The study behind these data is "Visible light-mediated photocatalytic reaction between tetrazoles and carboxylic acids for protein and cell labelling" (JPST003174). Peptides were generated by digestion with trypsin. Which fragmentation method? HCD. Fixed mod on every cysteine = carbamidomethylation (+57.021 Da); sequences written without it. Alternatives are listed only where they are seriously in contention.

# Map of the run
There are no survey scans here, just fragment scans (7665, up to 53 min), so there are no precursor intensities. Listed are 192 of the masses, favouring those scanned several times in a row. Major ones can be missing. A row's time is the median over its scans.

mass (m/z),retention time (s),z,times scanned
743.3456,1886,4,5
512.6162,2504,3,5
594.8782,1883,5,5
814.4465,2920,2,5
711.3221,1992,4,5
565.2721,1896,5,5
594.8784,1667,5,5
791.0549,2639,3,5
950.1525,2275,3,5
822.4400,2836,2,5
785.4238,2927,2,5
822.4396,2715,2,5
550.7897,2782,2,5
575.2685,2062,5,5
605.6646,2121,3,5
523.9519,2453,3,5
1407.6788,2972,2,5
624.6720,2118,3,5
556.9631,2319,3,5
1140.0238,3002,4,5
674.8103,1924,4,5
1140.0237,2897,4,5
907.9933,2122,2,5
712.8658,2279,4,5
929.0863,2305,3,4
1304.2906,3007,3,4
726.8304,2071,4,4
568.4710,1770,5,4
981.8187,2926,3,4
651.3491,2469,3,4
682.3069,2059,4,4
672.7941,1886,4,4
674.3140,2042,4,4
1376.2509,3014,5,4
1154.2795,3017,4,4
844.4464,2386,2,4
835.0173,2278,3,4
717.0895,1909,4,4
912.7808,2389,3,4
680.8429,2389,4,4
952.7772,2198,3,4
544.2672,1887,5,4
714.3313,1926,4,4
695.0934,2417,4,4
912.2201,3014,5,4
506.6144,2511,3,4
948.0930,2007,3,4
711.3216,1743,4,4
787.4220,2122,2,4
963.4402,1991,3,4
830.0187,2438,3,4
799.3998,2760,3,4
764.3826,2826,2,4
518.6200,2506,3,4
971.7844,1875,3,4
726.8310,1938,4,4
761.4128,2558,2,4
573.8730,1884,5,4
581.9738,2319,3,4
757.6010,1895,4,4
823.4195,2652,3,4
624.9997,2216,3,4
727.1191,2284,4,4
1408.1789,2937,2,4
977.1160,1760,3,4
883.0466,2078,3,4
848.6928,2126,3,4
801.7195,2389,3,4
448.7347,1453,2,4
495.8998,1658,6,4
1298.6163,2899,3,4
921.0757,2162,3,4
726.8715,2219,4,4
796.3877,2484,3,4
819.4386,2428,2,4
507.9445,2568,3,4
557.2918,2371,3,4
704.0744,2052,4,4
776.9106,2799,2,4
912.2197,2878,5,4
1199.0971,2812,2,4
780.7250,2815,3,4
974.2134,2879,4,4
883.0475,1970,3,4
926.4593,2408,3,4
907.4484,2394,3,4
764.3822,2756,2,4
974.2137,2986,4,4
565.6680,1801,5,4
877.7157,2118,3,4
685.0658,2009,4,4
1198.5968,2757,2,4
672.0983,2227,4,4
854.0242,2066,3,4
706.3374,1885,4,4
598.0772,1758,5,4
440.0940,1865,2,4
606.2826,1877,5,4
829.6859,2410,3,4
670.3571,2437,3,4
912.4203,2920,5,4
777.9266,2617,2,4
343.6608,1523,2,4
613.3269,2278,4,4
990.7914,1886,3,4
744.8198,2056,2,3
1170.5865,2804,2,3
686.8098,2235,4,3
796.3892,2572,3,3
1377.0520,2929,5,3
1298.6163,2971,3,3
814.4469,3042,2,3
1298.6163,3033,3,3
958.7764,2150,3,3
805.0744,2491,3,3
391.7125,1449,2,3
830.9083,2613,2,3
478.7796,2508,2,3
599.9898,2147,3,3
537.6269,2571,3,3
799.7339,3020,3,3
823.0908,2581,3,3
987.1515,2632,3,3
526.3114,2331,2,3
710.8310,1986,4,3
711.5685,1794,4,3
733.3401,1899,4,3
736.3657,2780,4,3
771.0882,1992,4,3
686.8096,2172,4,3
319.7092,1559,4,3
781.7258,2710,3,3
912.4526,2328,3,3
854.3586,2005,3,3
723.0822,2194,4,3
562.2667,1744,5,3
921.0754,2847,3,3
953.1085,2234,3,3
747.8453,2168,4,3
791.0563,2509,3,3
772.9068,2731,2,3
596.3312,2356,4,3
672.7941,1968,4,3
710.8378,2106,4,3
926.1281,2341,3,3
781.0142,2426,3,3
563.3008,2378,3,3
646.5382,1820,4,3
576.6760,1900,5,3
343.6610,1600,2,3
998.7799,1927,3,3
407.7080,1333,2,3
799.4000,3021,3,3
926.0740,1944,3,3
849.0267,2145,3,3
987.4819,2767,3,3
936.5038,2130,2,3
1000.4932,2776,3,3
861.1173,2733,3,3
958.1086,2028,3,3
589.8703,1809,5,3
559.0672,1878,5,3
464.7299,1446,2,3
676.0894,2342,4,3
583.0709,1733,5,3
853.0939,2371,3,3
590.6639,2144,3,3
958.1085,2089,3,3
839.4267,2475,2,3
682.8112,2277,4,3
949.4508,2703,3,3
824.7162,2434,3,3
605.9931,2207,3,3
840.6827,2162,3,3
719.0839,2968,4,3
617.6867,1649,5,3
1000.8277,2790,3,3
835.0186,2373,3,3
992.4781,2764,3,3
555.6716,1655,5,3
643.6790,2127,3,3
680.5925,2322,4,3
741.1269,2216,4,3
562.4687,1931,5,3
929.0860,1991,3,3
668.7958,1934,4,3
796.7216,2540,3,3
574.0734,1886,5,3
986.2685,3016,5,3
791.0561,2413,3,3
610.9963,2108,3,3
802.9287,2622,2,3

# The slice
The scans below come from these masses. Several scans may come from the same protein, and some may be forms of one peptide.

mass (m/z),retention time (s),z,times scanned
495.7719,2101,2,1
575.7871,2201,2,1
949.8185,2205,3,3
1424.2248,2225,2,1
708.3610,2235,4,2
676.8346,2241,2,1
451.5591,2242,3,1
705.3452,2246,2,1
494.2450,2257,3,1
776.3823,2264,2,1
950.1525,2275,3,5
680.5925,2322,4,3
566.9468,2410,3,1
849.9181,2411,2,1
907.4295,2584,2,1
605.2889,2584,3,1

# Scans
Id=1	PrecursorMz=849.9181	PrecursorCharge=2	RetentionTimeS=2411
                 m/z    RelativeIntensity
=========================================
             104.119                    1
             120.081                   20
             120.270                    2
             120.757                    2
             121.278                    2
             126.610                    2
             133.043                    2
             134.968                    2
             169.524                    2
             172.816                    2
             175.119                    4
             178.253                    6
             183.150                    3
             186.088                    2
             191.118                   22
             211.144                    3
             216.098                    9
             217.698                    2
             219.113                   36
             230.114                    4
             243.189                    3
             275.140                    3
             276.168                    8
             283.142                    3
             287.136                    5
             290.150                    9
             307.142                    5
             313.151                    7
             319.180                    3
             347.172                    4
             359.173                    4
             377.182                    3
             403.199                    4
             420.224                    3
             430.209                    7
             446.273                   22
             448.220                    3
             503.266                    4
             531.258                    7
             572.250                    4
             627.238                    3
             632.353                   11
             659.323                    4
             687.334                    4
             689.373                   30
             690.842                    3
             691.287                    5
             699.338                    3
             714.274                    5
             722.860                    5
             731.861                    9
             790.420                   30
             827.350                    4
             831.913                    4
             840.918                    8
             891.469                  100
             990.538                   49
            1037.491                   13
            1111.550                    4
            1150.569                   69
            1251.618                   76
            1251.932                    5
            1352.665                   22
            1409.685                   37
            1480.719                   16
Ions assigned:
m/z 175.119: y1 +R
m/z 276.168: y2 +T
m/z 446.273: y4 +GL
m/z 632.353: y5 +W
m/z 689.373: y6 +G
m/z 790.420: y7 +T
m/z 891.469: y8 +T
m/z 990.538: y9 +V
m/z 1150.569: y10 +C
m/z 1251.618: y11 +T
m/z 1352.665: y12 +T
m/z 1409.685: y13 +G
m/z 1480.719: y14 +A
m/z 219.113: b2 +FA
m/z 290.150: b3 +A
m/z 347.172: b4 +G
m/z 448.220: b5 +T
m/z 731.861: y14-H2O²⁺
m/z 430.209: b5-H2O
m/z 531.258: b6-H2O
m/z 691.287: b7-H2O
m/z 191.118: a2
m/z 319.180: a4
m/z 420.224: a5
m/z 840.918: prec-H2O²⁺
m/z 230.114: int(AGT)
m/z 120.081: F immonium
m/z 133.043: C(cam) immonium
Suggested sequence: FAAGTTCVTTGWGLTR
Reliability: 99%
Competing matches: none
From: Chymotrypsinogen A (P00766, Bos taurus)

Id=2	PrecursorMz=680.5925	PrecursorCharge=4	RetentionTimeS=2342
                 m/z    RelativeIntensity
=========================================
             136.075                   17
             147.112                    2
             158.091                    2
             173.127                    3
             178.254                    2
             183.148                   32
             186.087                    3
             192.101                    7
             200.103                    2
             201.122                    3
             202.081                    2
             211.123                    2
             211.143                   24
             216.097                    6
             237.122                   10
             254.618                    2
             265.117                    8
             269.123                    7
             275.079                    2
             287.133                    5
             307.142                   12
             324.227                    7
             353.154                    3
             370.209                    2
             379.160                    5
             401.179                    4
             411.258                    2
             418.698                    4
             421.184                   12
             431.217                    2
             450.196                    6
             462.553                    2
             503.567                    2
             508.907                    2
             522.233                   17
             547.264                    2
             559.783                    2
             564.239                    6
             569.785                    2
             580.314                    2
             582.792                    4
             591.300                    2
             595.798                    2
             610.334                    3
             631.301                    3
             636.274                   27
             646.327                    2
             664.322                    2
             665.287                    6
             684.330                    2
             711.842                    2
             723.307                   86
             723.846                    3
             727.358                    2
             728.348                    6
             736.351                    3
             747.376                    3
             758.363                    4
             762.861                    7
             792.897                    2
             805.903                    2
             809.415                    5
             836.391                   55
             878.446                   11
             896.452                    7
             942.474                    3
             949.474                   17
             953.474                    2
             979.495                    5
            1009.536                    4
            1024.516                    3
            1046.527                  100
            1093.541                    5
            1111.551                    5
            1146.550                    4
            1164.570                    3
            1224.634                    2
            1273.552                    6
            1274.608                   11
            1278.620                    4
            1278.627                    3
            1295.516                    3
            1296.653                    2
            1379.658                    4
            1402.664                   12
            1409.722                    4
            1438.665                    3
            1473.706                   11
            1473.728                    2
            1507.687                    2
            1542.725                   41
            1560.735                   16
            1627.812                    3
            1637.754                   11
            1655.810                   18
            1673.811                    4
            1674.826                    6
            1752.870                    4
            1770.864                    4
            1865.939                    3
Ions assigned:
m/z 147.112: y1 +K
m/z 307.142: y2 +C
m/z 421.184: y3 +N
m/z 522.233: y4 +T
m/z 636.274: y5 +N
m/z 723.307: y6 +S
m/z 836.391: y7 +L
m/z 418.698: y7²⁺
m/z 949.474: y8 +L
m/z 1046.527: y9 +P
m/z 580.314: y10²⁺ +L
m/z 265.117: b2 +YT
m/z 379.160: b3 +N
m/z 450.196: b4 +A
m/z 564.239: b5 +N
m/z 665.287: b6 +T
m/z 1146.550: b10
m/z 1274.608: b11 +Q
m/z 1402.664: b12 +Q
m/z 1473.706: b13 +A
m/z 1560.735: b14 +S
m/z 1673.811: b15 +L
m/z 1770.864: b16 +P
m/z 942.474: b17²⁺ +L
m/z 353.154: y6-H2O²⁺
m/z 728.348: b13-H2O²⁺
m/z 1542.725: b14-H2O
m/z 1655.810: b15-H2O
m/z 1752.870: b16-H2O
m/z 1865.939: b17-H2O
m/z 237.122: a2
m/z 158.091: int(NA-CO)
m/z 173.127: int(SL-CO)
m/z 183.148: int(LP-CO)
m/z 186.087: int(NA)
m/z 200.103: int(QA)
m/z 201.122: int(SL)
m/z 202.081: int(SN)
m/z 211.143: int(LP)
m/z 216.097: int(TN)
m/z 269.123: int(TNA-H2O)
m/z 275.079: int(NC)
m/z 287.133: int(TNA)
m/z 324.227: int(LPL)
m/z 370.209: int(LQQ)
m/z 401.179: int(TNAN)
m/z 411.258: int(SLPL)
m/z 136.075: Y immonium
m/z 1674.826: b15 M+1
Suggested sequence: YTNANTPDRLQQASLPLLSNTNCK
Reliability: 99%
Competing matches: none
From: Chymotrypsinogen A (P00766, Bos taurus)

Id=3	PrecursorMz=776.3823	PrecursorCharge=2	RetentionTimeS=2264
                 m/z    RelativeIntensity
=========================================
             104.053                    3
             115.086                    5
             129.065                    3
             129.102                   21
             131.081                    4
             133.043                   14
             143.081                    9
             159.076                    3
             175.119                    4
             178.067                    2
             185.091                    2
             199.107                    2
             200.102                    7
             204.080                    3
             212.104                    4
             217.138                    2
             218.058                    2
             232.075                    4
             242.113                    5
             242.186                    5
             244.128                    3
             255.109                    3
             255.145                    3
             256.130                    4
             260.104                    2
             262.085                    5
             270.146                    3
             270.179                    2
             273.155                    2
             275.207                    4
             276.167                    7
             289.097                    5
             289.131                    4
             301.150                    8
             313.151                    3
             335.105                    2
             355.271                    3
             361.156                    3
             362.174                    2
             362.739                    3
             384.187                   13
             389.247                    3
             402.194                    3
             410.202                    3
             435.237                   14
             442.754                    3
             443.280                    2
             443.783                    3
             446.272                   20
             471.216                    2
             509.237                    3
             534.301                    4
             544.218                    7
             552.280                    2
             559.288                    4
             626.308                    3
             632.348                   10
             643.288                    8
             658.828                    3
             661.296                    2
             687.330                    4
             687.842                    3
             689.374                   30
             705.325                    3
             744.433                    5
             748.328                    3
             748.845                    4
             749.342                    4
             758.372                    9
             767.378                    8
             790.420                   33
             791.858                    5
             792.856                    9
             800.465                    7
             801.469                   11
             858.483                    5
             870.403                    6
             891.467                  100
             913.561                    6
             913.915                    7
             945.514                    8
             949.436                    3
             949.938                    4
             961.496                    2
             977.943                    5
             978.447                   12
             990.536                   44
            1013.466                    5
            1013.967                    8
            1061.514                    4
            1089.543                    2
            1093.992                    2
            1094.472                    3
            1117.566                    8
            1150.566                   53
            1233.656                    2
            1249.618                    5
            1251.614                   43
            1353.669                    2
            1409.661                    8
Compared with scan 1, the neutral mass is about 147.07 Da lighter. Shared peaks include that scan's y4, y5, y6, y7, y8, y9, y10 and y11. Moved by the same mass: that scan's b3 to 143.081 (b2 here), b4 to 200.102 (b3 here), b5 to 301.150 (b4 here).
Ions assigned:
m/z 175.119: y1 +R
m/z 276.167: y2 +T
m/z 389.247: y3 +L
m/z 446.272: y4 +G
m/z 632.348: y5 +W
m/z 689.374: y6 +G
m/z 790.420: y7 +T
m/z 891.467: y8 +T
m/z 990.536: y9 +V
m/z 1150.566: y10 +C
m/z 1251.614: y11 +T
m/z 626.308: y11²⁺
m/z 143.081: b2 +AA
m/z 200.102: b3 +G
m/z 301.150: b4 +T
m/z 402.194: b5 +T
m/z 661.296: b7 +CV
m/z 384.187: b5-H2O
m/z 544.218: b6-H2O
m/z 643.288: b7-H2O
m/z 115.086: a2
m/z 273.155: a4
m/z 767.378: prec-H2O²⁺
m/z 129.065: int(AG)
m/z 131.081: int(GT-CO)
m/z 159.076: int(GT)
m/z 260.104: int(CV)
m/z 262.085: int(TC)
m/z 361.156: int(TCV)
m/z 133.043: C(cam) immonium
Suggested sequence: AAGTTCVTTGWGLTR
Reliability: 99%
Competing matches: none
From: Chymotrypsinogen A (P00766, Bos taurus)

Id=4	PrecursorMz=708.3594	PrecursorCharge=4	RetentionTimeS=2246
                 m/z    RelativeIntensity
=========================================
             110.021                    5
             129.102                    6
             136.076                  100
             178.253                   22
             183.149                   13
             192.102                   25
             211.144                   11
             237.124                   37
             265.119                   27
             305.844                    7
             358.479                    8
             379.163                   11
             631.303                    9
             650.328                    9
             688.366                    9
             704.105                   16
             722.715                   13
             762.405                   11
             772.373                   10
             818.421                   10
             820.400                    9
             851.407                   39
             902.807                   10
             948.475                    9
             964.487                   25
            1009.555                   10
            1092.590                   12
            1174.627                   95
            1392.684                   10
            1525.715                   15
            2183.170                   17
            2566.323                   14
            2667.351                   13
Ions assigned:
m/z 650.328: y5
m/z 851.407: y7 +SN
m/z 964.487: y8 +L
m/z 1174.627: y10 +PL
m/z 2183.170: y19
m/z 2566.323: y23
m/z 2667.351: y24 +T
m/z 265.119: b2 +YT
m/z 379.163: b3 +N
m/z 772.373: b14²⁺
m/z 129.102: y1-H2O
m/z 1525.715: b14-H2O
m/z 820.400: b15-NH3²⁺
m/z 237.124: a2
m/z 704.105: prec-NH3⁴⁺
m/z 183.149: int(LP-CO)
m/z 211.144: int(LP)
m/z 136.076: Y immonium
Suggested sequence: YTNAN[Ammonia-loss]TPDRLQQASLPLLSNTNCKK
Reliability: 30%
Competing matches: none
From: Chymotrypsinogen A (P00766, Bos taurus), if the peptide is right

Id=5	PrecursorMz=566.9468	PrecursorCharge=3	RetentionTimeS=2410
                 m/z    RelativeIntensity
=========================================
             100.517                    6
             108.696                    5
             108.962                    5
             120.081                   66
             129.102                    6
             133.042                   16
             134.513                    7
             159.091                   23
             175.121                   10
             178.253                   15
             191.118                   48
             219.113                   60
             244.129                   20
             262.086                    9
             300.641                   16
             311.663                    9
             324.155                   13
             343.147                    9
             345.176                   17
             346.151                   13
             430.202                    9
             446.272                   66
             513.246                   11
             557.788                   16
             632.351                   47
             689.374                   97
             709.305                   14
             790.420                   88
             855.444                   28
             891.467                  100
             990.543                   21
Same neutral mass as scan 1, at another charge and at about the same time. Recurring here: that scan's b2, y1, y4, y5, y6, y7, y8 and y9.
Ions assigned:
m/z 175.121: y1 +R
m/z 446.272: y4 +GLT
m/z 632.351: y5 +W
m/z 689.374: y6 +G
m/z 790.420: y7 +T
m/z 891.467: y8 +T
m/z 990.543: y9 +V
m/z 219.113: b2 +FA
m/z 709.305: b7
m/z 191.118: a2
m/z 262.086: int(TC)
m/z 120.081: F immonium
m/z 133.042: C(cam) immonium
m/z 159.091: W immonium
Suggested sequence: FAAGTTCVTTGWGLTR
Reliability: 99%
Competing matches: none
From: Chymotrypsinogen A (P00766, Bos taurus)

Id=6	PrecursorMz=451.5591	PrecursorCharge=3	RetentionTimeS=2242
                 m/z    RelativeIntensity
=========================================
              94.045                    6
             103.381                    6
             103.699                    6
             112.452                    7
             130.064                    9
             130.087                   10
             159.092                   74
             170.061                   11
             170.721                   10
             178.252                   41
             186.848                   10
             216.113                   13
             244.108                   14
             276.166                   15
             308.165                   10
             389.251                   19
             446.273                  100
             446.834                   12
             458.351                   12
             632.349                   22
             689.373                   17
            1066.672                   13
Relative to scan 3, the neutral mass is about 199.09 Da lighter. The peaks in common include scan 3's y2, y3, y4, y5 and y6.
Ions assigned:
m/z 276.166: y2 +TR
m/z 389.251: y3 +L
m/z 446.273: y4 +G
m/z 632.349: y5 +W
m/z 689.373: y6 +G
m/z 308.165: y5-NH3²⁺
m/z 216.113: int(GW-CO)
m/z 244.108: int(GW)
m/z 159.092: W immonium
Suggested sequence: TTCVTTGWGLTR
Reliability: 90%
Competing matches: none
From: Chymotrypsinogen A (P00766, Bos taurus)

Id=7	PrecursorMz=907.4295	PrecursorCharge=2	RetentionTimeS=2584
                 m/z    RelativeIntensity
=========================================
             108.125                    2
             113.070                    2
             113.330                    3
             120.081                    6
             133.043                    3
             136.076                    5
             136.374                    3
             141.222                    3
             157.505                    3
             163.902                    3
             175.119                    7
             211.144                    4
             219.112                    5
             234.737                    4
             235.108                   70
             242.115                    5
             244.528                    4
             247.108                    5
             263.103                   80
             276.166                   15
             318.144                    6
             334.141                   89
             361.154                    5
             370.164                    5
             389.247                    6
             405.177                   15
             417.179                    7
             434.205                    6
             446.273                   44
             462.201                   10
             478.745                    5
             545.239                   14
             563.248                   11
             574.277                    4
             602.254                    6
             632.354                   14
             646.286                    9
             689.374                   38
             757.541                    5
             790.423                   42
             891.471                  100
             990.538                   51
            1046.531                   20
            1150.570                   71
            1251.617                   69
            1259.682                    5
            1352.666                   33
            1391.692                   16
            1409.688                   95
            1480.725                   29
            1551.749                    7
Relative to scan 1, this peptide measures about 115.02 Da heavier. The peaks in common include scan 1's y7, y8, y9, y10, y11, y12, y13 and y14. Shifted by that mass: that scan's b2 to 334.141 (b3 here), b3 to 405.177 (b4 here), b4 to 462.201 (b5 here), b5 to 563.248 (b6 here).
Ions assigned:
m/z 175.119: y1 +R
m/z 276.166: y2 +T
m/z 389.247: y3 +L
m/z 446.273: y4 +G
m/z 632.354: y5 +W
m/z 689.374: y6 +G
m/z 790.423: y7 +T
m/z 891.471: y8 +T
m/z 990.538: y9 +V
m/z 1150.570: y10 +C
m/z 1251.617: y11 +T
m/z 1352.666: y12 +T
m/z 1409.688: y13 +G
m/z 1480.725: y14 +A
m/z 1551.749: y15 +A
m/z 263.103: b2 +DF
m/z 334.141: b3 +A
m/z 405.177: b4 +A
m/z 462.201: b5 +G
m/z 563.248: b6 +T
m/z 545.239: b6-H2O
m/z 646.286: b7-H2O
m/z 235.108: a2
m/z 434.205: a5
m/z 219.112: int(FA)
m/z 361.154: int(TCV)
m/z 120.081: F immonium
m/z 133.043: C(cam) immonium
Suggested sequence: DFAAGTTCVTTGWGLTR
Reliability: 99%
Competing matches: none
From: Chymotrypsinogen A (P00766, Bos taurus)

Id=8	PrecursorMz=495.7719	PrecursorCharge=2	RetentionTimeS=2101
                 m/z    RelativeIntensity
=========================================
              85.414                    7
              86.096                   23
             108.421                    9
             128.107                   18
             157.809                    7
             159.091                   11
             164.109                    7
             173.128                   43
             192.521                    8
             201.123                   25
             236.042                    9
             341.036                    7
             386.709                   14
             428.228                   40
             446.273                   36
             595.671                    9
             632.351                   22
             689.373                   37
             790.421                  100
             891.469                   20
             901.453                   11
Relative to scan 6, the neutral mass is about 362.13 Da lighter. The peaks in common include scan 6's y4, y5 and y6.
Ions assigned:
m/z 446.273: y4
m/z 632.351: y5 +W
m/z 689.373: y6 +G
m/z 790.421: y7 +T
m/z 891.469: y8 +T
m/z 201.123: b2 +VT
m/z 386.709: y7-H2O²⁺
m/z 173.128: a2
m/z 86.096: L/I immonium
m/z 159.091: W immonium
Suggested sequence: VTTGWGLTR
Reliability: 99%
Competing matches: none
From: Chymotrypsinogen A (P00766, Bos taurus)

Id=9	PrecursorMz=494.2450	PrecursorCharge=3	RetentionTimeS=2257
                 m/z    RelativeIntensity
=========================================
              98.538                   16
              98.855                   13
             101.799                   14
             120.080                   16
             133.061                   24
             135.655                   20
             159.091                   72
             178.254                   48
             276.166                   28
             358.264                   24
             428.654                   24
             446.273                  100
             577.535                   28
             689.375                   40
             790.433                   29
Compared with scan 3, the neutral mass is about 71.04 Da lighter. Recurring here: that scan's y2, y4, y6 and y7.
Ions assigned:
m/z 276.166: y2 +TR
m/z 446.273: y4 +GL
m/z 689.375: y6 +GW
m/z 790.433: y7 +T
m/z 159.091: W immonium
Suggested sequence: AGTTCVTTGWGLTR
Reliability: 90%
Competing matches: none
From: Chymotrypsinogen A (P00766, Bos taurus)

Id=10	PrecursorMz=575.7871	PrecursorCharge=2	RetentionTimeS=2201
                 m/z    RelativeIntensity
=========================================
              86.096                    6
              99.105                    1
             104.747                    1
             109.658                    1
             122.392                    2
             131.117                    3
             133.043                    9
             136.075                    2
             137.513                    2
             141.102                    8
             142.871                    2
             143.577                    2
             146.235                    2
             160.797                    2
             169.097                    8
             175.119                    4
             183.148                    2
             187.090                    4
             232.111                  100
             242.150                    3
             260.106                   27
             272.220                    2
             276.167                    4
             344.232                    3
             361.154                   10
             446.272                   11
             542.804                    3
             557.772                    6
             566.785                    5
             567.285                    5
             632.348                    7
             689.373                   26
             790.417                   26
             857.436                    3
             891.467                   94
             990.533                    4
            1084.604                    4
Relative to scan 8, the neutral mass is about 160.03 Da heavier. The peaks in common include scan 8's y4, y5, y6, y7 and y8. Shifted by that mass: that scan's b2 to 361.154 (b3 here).
Ions assigned:
m/z 175.119: y1 +R
m/z 276.167: y2 +T
m/z 446.272: y4 +GL
m/z 632.348: y5 +W
m/z 689.373: y6 +G
m/z 790.417: y7 +T
m/z 891.467: y8 +T
m/z 990.533: y9 +V
m/z 260.106: b2 +CV
m/z 361.154: b3 +T
m/z 133.043: a1
m/z 232.111: a2
m/z 566.785: prec-H2O²⁺
m/z 86.096: L/I immonium
m/z 567.285: prec-H2O²⁺ M+1
Suggested sequence: CVTTGWGLTR
Reliability: 99%
Competing matches: none
From: Chymotrypsinogen A (P00766, Bos taurus)

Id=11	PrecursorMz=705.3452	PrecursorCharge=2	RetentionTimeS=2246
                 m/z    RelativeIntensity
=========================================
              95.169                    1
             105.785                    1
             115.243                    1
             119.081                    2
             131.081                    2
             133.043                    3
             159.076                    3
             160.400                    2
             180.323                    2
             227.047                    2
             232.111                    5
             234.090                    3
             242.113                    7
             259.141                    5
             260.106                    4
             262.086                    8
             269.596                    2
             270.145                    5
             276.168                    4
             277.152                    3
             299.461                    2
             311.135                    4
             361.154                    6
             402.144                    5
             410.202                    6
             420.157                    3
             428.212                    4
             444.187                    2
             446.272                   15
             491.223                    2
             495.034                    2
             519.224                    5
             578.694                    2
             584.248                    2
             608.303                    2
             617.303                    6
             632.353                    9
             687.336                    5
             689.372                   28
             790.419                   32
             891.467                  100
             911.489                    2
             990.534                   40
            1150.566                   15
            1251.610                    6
Against scan 6, the neutral mass is about 57.02 Da heavier. Recurring here: that scan's y2, y4, y5 and y6.
Ions assigned:
m/z 276.168: y2 +TR
m/z 446.272: y4 +GL
m/z 632.353: y5 +W
m/z 689.372: y6 +G
m/z 790.419: y7 +T
m/z 891.467: y8 +T
m/z 990.534: y9 +V
m/z 1150.566: y10 +C
m/z 1251.610: y11 +T
m/z 159.076: b2 +GT
m/z 420.157: b4 +TC
m/z 519.224: b5 +V
m/z 259.141: y2-NH3
m/z 617.303: y11-H2O²⁺
m/z 242.113: b3-H2O
m/z 402.144: b4-H2O
m/z 131.081: a2
m/z 232.111: int(CV-CO)
m/z 234.090: int(TC-CO)
m/z 260.106: int(CV)
m/z 262.086: int(TC)
m/z 361.154: int(TCV)
m/z 133.043: C(cam) immonium
Suggested sequence: GTTCVTTGWGLTR
Reliability: 99%
Competing matches: none
From: Chymotrypsinogen A (P00766, Bos taurus)

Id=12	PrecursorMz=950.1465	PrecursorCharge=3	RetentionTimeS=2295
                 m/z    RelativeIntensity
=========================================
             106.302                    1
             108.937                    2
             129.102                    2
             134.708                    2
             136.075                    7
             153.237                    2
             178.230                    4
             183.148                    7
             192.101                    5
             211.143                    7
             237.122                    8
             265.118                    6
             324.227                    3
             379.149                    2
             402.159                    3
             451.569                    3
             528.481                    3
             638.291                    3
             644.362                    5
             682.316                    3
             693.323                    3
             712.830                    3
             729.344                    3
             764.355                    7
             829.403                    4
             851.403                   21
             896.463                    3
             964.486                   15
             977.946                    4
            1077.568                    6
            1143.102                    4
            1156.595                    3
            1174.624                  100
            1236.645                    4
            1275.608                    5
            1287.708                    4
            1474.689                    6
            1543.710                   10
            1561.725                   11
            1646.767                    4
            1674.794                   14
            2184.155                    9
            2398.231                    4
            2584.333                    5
Ions assigned:
m/z 851.403: y7
m/z 964.486: y8 +L
m/z 1077.568: y9 +L
m/z 1174.624: y10 +P
m/z 1287.708: y11 +L
m/z 644.362: y11²⁺
m/z 2184.155: y19
m/z 1143.102: y20²⁺ +T
m/z 2584.333: y23 +NAN
m/z 265.118: b2 +YT
m/z 1275.608: b11
m/z 638.291: b11²⁺
m/z 1474.689: b13 +QA
m/z 1561.725: b14 +S
m/z 1674.794: b15 +L
m/z 129.102: y1-H2O
m/z 1156.595: y10-H2O
m/z 693.323: b12-H2O²⁺
m/z 729.344: b13-NH3²⁺
m/z 1543.710: b14-H2O
m/z 829.403: b15-NH3²⁺
m/z 237.122: a2
m/z 183.148: int(LP-CO)
m/z 211.143: int(LP)
m/z 324.227: int(LPL)
m/z 136.075: Y immonium
Suggested sequence: YTNANTPDRLQ[Deamidated]QASLPLLSNTNCKK
Reliability: 75%
Competing matches: none
From: Chymotrypsinogen A (P00766, Bos taurus), if the peptide is right

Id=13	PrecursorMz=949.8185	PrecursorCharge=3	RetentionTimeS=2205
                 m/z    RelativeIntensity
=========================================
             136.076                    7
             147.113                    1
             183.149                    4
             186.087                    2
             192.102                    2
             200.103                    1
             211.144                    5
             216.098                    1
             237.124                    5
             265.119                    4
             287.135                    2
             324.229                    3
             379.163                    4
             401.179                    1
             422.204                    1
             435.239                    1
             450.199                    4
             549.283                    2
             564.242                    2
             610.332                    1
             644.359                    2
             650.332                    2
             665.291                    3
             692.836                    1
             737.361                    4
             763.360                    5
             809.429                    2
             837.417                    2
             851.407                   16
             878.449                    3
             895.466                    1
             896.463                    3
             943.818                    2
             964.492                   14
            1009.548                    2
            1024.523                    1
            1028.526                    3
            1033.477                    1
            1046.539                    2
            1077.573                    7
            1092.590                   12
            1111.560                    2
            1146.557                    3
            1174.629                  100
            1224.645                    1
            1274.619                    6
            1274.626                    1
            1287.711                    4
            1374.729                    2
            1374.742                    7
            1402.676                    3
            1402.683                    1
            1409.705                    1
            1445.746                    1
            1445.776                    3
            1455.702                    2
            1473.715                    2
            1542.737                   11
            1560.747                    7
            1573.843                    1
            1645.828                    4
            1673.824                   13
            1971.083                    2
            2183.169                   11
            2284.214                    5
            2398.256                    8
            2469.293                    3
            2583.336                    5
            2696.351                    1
Against scan 2, the neutral mass is about 128.09 Da heavier. Recurring here: scan 2's b6, b10, b11, b12, b13, b14, b15 and y1. Shifted by that mass: that scan's y2 to 435.239 (y3 here), y3 to 549.283 (y4 here), y4 to 650.332 (y5 here), y6 to 851.407 (y7 here), y7 to 964.492 (y8 here).
Ions assigned:
m/z 147.113: y1 +K
m/z 435.239: y3 +CK
m/z 549.283: y4 +N
m/z 650.332: y5 +T
m/z 851.407: y7 +SN
m/z 964.492: y8 +L
m/z 1077.573: y9 +L
m/z 1174.629: y10 +P
m/z 1287.711: y11 +L
m/z 644.359: y11²⁺
m/z 1374.742: y12 +S
m/z 1445.776: y13 +A
m/z 1573.843: y14 +Q
m/z 1971.083: y17 +RLQ
m/z 2183.169: y19 +PD
m/z 2284.214: y20 +T
m/z 2398.256: y21 +N
m/z 2469.293: y22 +A
m/z 2583.336: y23 +N
m/z 895.466: y24³⁺ +T
m/z 265.119: b2 +YT
m/z 379.163: b3 +N
m/z 450.199: b4 +A
m/z 564.242: b5 +N
m/z 665.291: b6 +T
m/z 1033.477: b9 +PDR
m/z 1146.557: b10 +L
m/z 1274.619: b11 +Q
m/z 1402.676: b12 +Q
m/z 1473.715: b13 +A
m/z 737.361: b13²⁺
m/z 1560.747: b14 +S
m/z 1673.824: b15 +L
m/z 837.417: b15²⁺
m/z 692.836: b12-H2O²⁺
m/z 1455.702: b13-H2O
m/z 1542.737: b14-H2O
m/z 237.124: a2
m/z 422.204: a4
m/z 1645.828: a15
m/z 943.818: prec-H2O³⁺
m/z 183.149: int(LP-CO)
m/z 186.087: int(NA)
m/z 200.103: int(QA)
m/z 211.144: int(LP)
m/z 216.098: int(TN)
m/z 287.135: int(TNA)
m/z 324.229: int(LPL)
m/z 401.179: int(TNAN)
m/z 610.332: int(PDRLQ)
m/z 136.076: Y immonium
Suggested sequence: YTNANTPDRLQQASLPLLSNTNCKK
Reliability: 99%
Competing matches: none
From: Chymotrypsinogen A (P00766, Bos taurus)

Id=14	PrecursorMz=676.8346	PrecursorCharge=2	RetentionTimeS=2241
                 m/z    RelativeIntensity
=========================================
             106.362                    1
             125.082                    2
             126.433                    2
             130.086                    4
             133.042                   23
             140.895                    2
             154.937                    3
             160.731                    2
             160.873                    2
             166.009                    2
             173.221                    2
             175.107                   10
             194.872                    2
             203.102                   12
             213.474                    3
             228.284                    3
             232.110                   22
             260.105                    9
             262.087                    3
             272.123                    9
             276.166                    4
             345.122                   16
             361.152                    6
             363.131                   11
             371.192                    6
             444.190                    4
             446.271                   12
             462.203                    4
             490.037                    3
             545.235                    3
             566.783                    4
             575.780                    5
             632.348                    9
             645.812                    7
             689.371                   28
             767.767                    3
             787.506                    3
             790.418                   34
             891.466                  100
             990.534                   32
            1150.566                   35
Same neutral mass as scan 6, in a different charge state and at about the same time. The peaks in common include scan 6's y2, y4, y5 and y6.
Ions assigned:
m/z 276.166: y2 +TR
m/z 446.271: y4 +GL
m/z 632.348: y5 +W
m/z 689.371: y6 +G
m/z 790.418: y7 +T
m/z 891.466: y8 +T
m/z 990.534: y9 +V
m/z 1150.566: y10 +C
m/z 575.780: y10²⁺
m/z 203.102: b2 +TT
m/z 363.131: b3 +C
m/z 462.203: b4 +V
m/z 566.783: y10-H2O²⁺
m/z 345.122: b3-H2O
m/z 444.190: b4-H2O
m/z 545.235: b5-H2O
m/z 175.107: a2
m/z 232.110: int(CV-CO)
m/z 260.105: int(CV)
m/z 262.087: int(TC)
m/z 361.152: int(TCV)
m/z 133.042: C(cam) immonium
Suggested sequence: TTCVTTGWGLTR
Reliability: 99%
Competing matches: none
From: Chymotrypsinogen A (P00766, Bos taurus)

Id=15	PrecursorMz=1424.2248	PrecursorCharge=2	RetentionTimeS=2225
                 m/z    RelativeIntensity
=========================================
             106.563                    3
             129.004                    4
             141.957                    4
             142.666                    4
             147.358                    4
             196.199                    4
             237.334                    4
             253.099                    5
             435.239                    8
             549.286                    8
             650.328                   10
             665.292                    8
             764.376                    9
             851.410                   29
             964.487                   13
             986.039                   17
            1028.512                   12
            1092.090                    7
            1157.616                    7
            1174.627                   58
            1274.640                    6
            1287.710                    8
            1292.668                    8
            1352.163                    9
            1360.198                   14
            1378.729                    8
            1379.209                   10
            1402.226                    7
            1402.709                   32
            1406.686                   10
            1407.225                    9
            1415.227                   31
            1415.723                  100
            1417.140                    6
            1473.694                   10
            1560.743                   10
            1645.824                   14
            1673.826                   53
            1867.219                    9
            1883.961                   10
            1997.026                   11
The same neutral mass as scan 13, in a different charge state and at about the same time. Recurring here: that scan's b15, y3, y4, y5, y7, y8, y10 and y11.
Ions assigned:
m/z 435.239: y3 +CKK
m/z 549.286: y4 +N
m/z 650.328: y5 +T
m/z 764.376: y6 +N
m/z 851.410: y7 +S
m/z 964.487: y8 +L
m/z 1174.627: y10 +PL
m/z 1287.710: y11 +L
m/z 986.039: y17²⁺
m/z 1092.090: y19²⁺ +PD
m/z 665.292: b6
m/z 1473.694: b13
m/z 1560.743: b14 +S
m/z 1673.826: b15 +L
m/z 1883.961: b17 +PL
m/z 1997.026: b18 +L
m/z 1157.616: y10-NH3
m/z 1645.824: a15
m/z 1415.227: prec-H2O²⁺
m/z 1415.723: prec-NH3²⁺
Suggested sequence: YTNANTPDRLQQASLPLLSNTNCKK
Reliability: 90%
Competing matches: none
From: Chymotrypsinogen A (P00766, Bos taurus)

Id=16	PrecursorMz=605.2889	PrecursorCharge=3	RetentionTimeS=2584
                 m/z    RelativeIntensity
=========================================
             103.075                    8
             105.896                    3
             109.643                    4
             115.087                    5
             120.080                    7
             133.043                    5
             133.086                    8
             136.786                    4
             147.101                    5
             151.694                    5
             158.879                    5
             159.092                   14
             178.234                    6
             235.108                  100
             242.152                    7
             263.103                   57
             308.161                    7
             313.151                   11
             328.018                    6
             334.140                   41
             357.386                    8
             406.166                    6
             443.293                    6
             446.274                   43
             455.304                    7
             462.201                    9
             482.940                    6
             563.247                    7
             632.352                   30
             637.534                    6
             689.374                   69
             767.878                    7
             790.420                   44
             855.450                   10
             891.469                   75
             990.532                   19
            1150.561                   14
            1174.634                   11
The same neutral mass as scan 7, in a different charge state and at about the same time. Recurring here: scan 7's b6, y4, y5, y6, y7, y8, y9 and y10.
Ions assigned:
m/z 446.274: y4
m/z 632.352: y5 +W
m/z 689.374: y6 +G
m/z 790.420: y7 +T
m/z 891.469: y8 +T
m/z 990.532: y9 +V
m/z 1150.561: y10 +C
m/z 263.103: b2 +DF
m/z 334.140: b3 +A
m/z 462.201: b5 +AG
m/z 563.247: b6 +T
m/z 767.878: y15-NH3²⁺
m/z 235.108: a2
m/z 120.080: F immonium
m/z 133.043: C(cam) immonium
m/z 159.092: W immonium
Suggested sequence: DFAAGTTCVTTGWGLTR
Reliability: 99%
Competing matches: none
From: Chymotrypsinogen A (P00766, Bos taurus)

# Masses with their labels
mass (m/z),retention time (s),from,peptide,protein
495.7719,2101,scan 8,VTTGWGLTR,Chymotrypsinogen A (P00766)
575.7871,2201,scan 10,CVTTGWGLTR,Chymotrypsinogen A (P00766)
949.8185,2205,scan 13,YTNANTPDRLQQASLPLLSNTNCKK,Chymotrypsinogen A (P00766)
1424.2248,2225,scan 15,YTNANTPDRLQQASLPLLSNTNCKK,Chymotrypsinogen A (P00766)
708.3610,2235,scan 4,YTNAN[Ammonia-loss]TPDRLQQASLPLLSNTNCKK (only a guess),"Chymotrypsinogen A (P00766), if the peptide is right"
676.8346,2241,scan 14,TTCVTTGWGLTR,Chymotrypsinogen A (P00766)
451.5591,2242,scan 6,TTCVTTGWGLTR,Chymotrypsinogen A (P00766)
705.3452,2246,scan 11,GTTCVTTGWGLTR,Chymotrypsinogen A (P00766)
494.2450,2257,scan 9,AGTTCVTTGWGLTR,Chymotrypsinogen A (P00766)
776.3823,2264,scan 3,AAGTTCVTTGWGLTR,Chymotrypsinogen A (P00766)
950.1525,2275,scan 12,YTNANTPDRLQ[Deamidated]QASLPLLSNTNCKK (uncertain),"Chymotrypsinogen A (P00766), if the peptide is right"
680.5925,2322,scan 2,YTNANTPDRLQQASLPLLSNTNCK,Chymotrypsinogen A (P00766)
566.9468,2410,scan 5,FAAGTTCVTTGWGLTR,Chymotrypsinogen A (P00766)
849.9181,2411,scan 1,FAAGTTCVTTGWGLTR,Chymotrypsinogen A (P00766)
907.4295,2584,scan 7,DFAAGTTCVTTGWGLTR,Chymotrypsinogen A (P00766)
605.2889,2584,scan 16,DFAAGTTCVTTGWGLTR,Chymotrypsinogen A (P00766)

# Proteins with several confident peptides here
- Scans 1, 2, 3, 5, 6, 7, 8, 9, 10, 11, 13, 14, 15 and 16: 10 peptides of Chymotrypsinogen A (P00766, Bos taurus). These scans cover residues 129-170 of its 245 residues. Scans 4 and 12 may belong here too.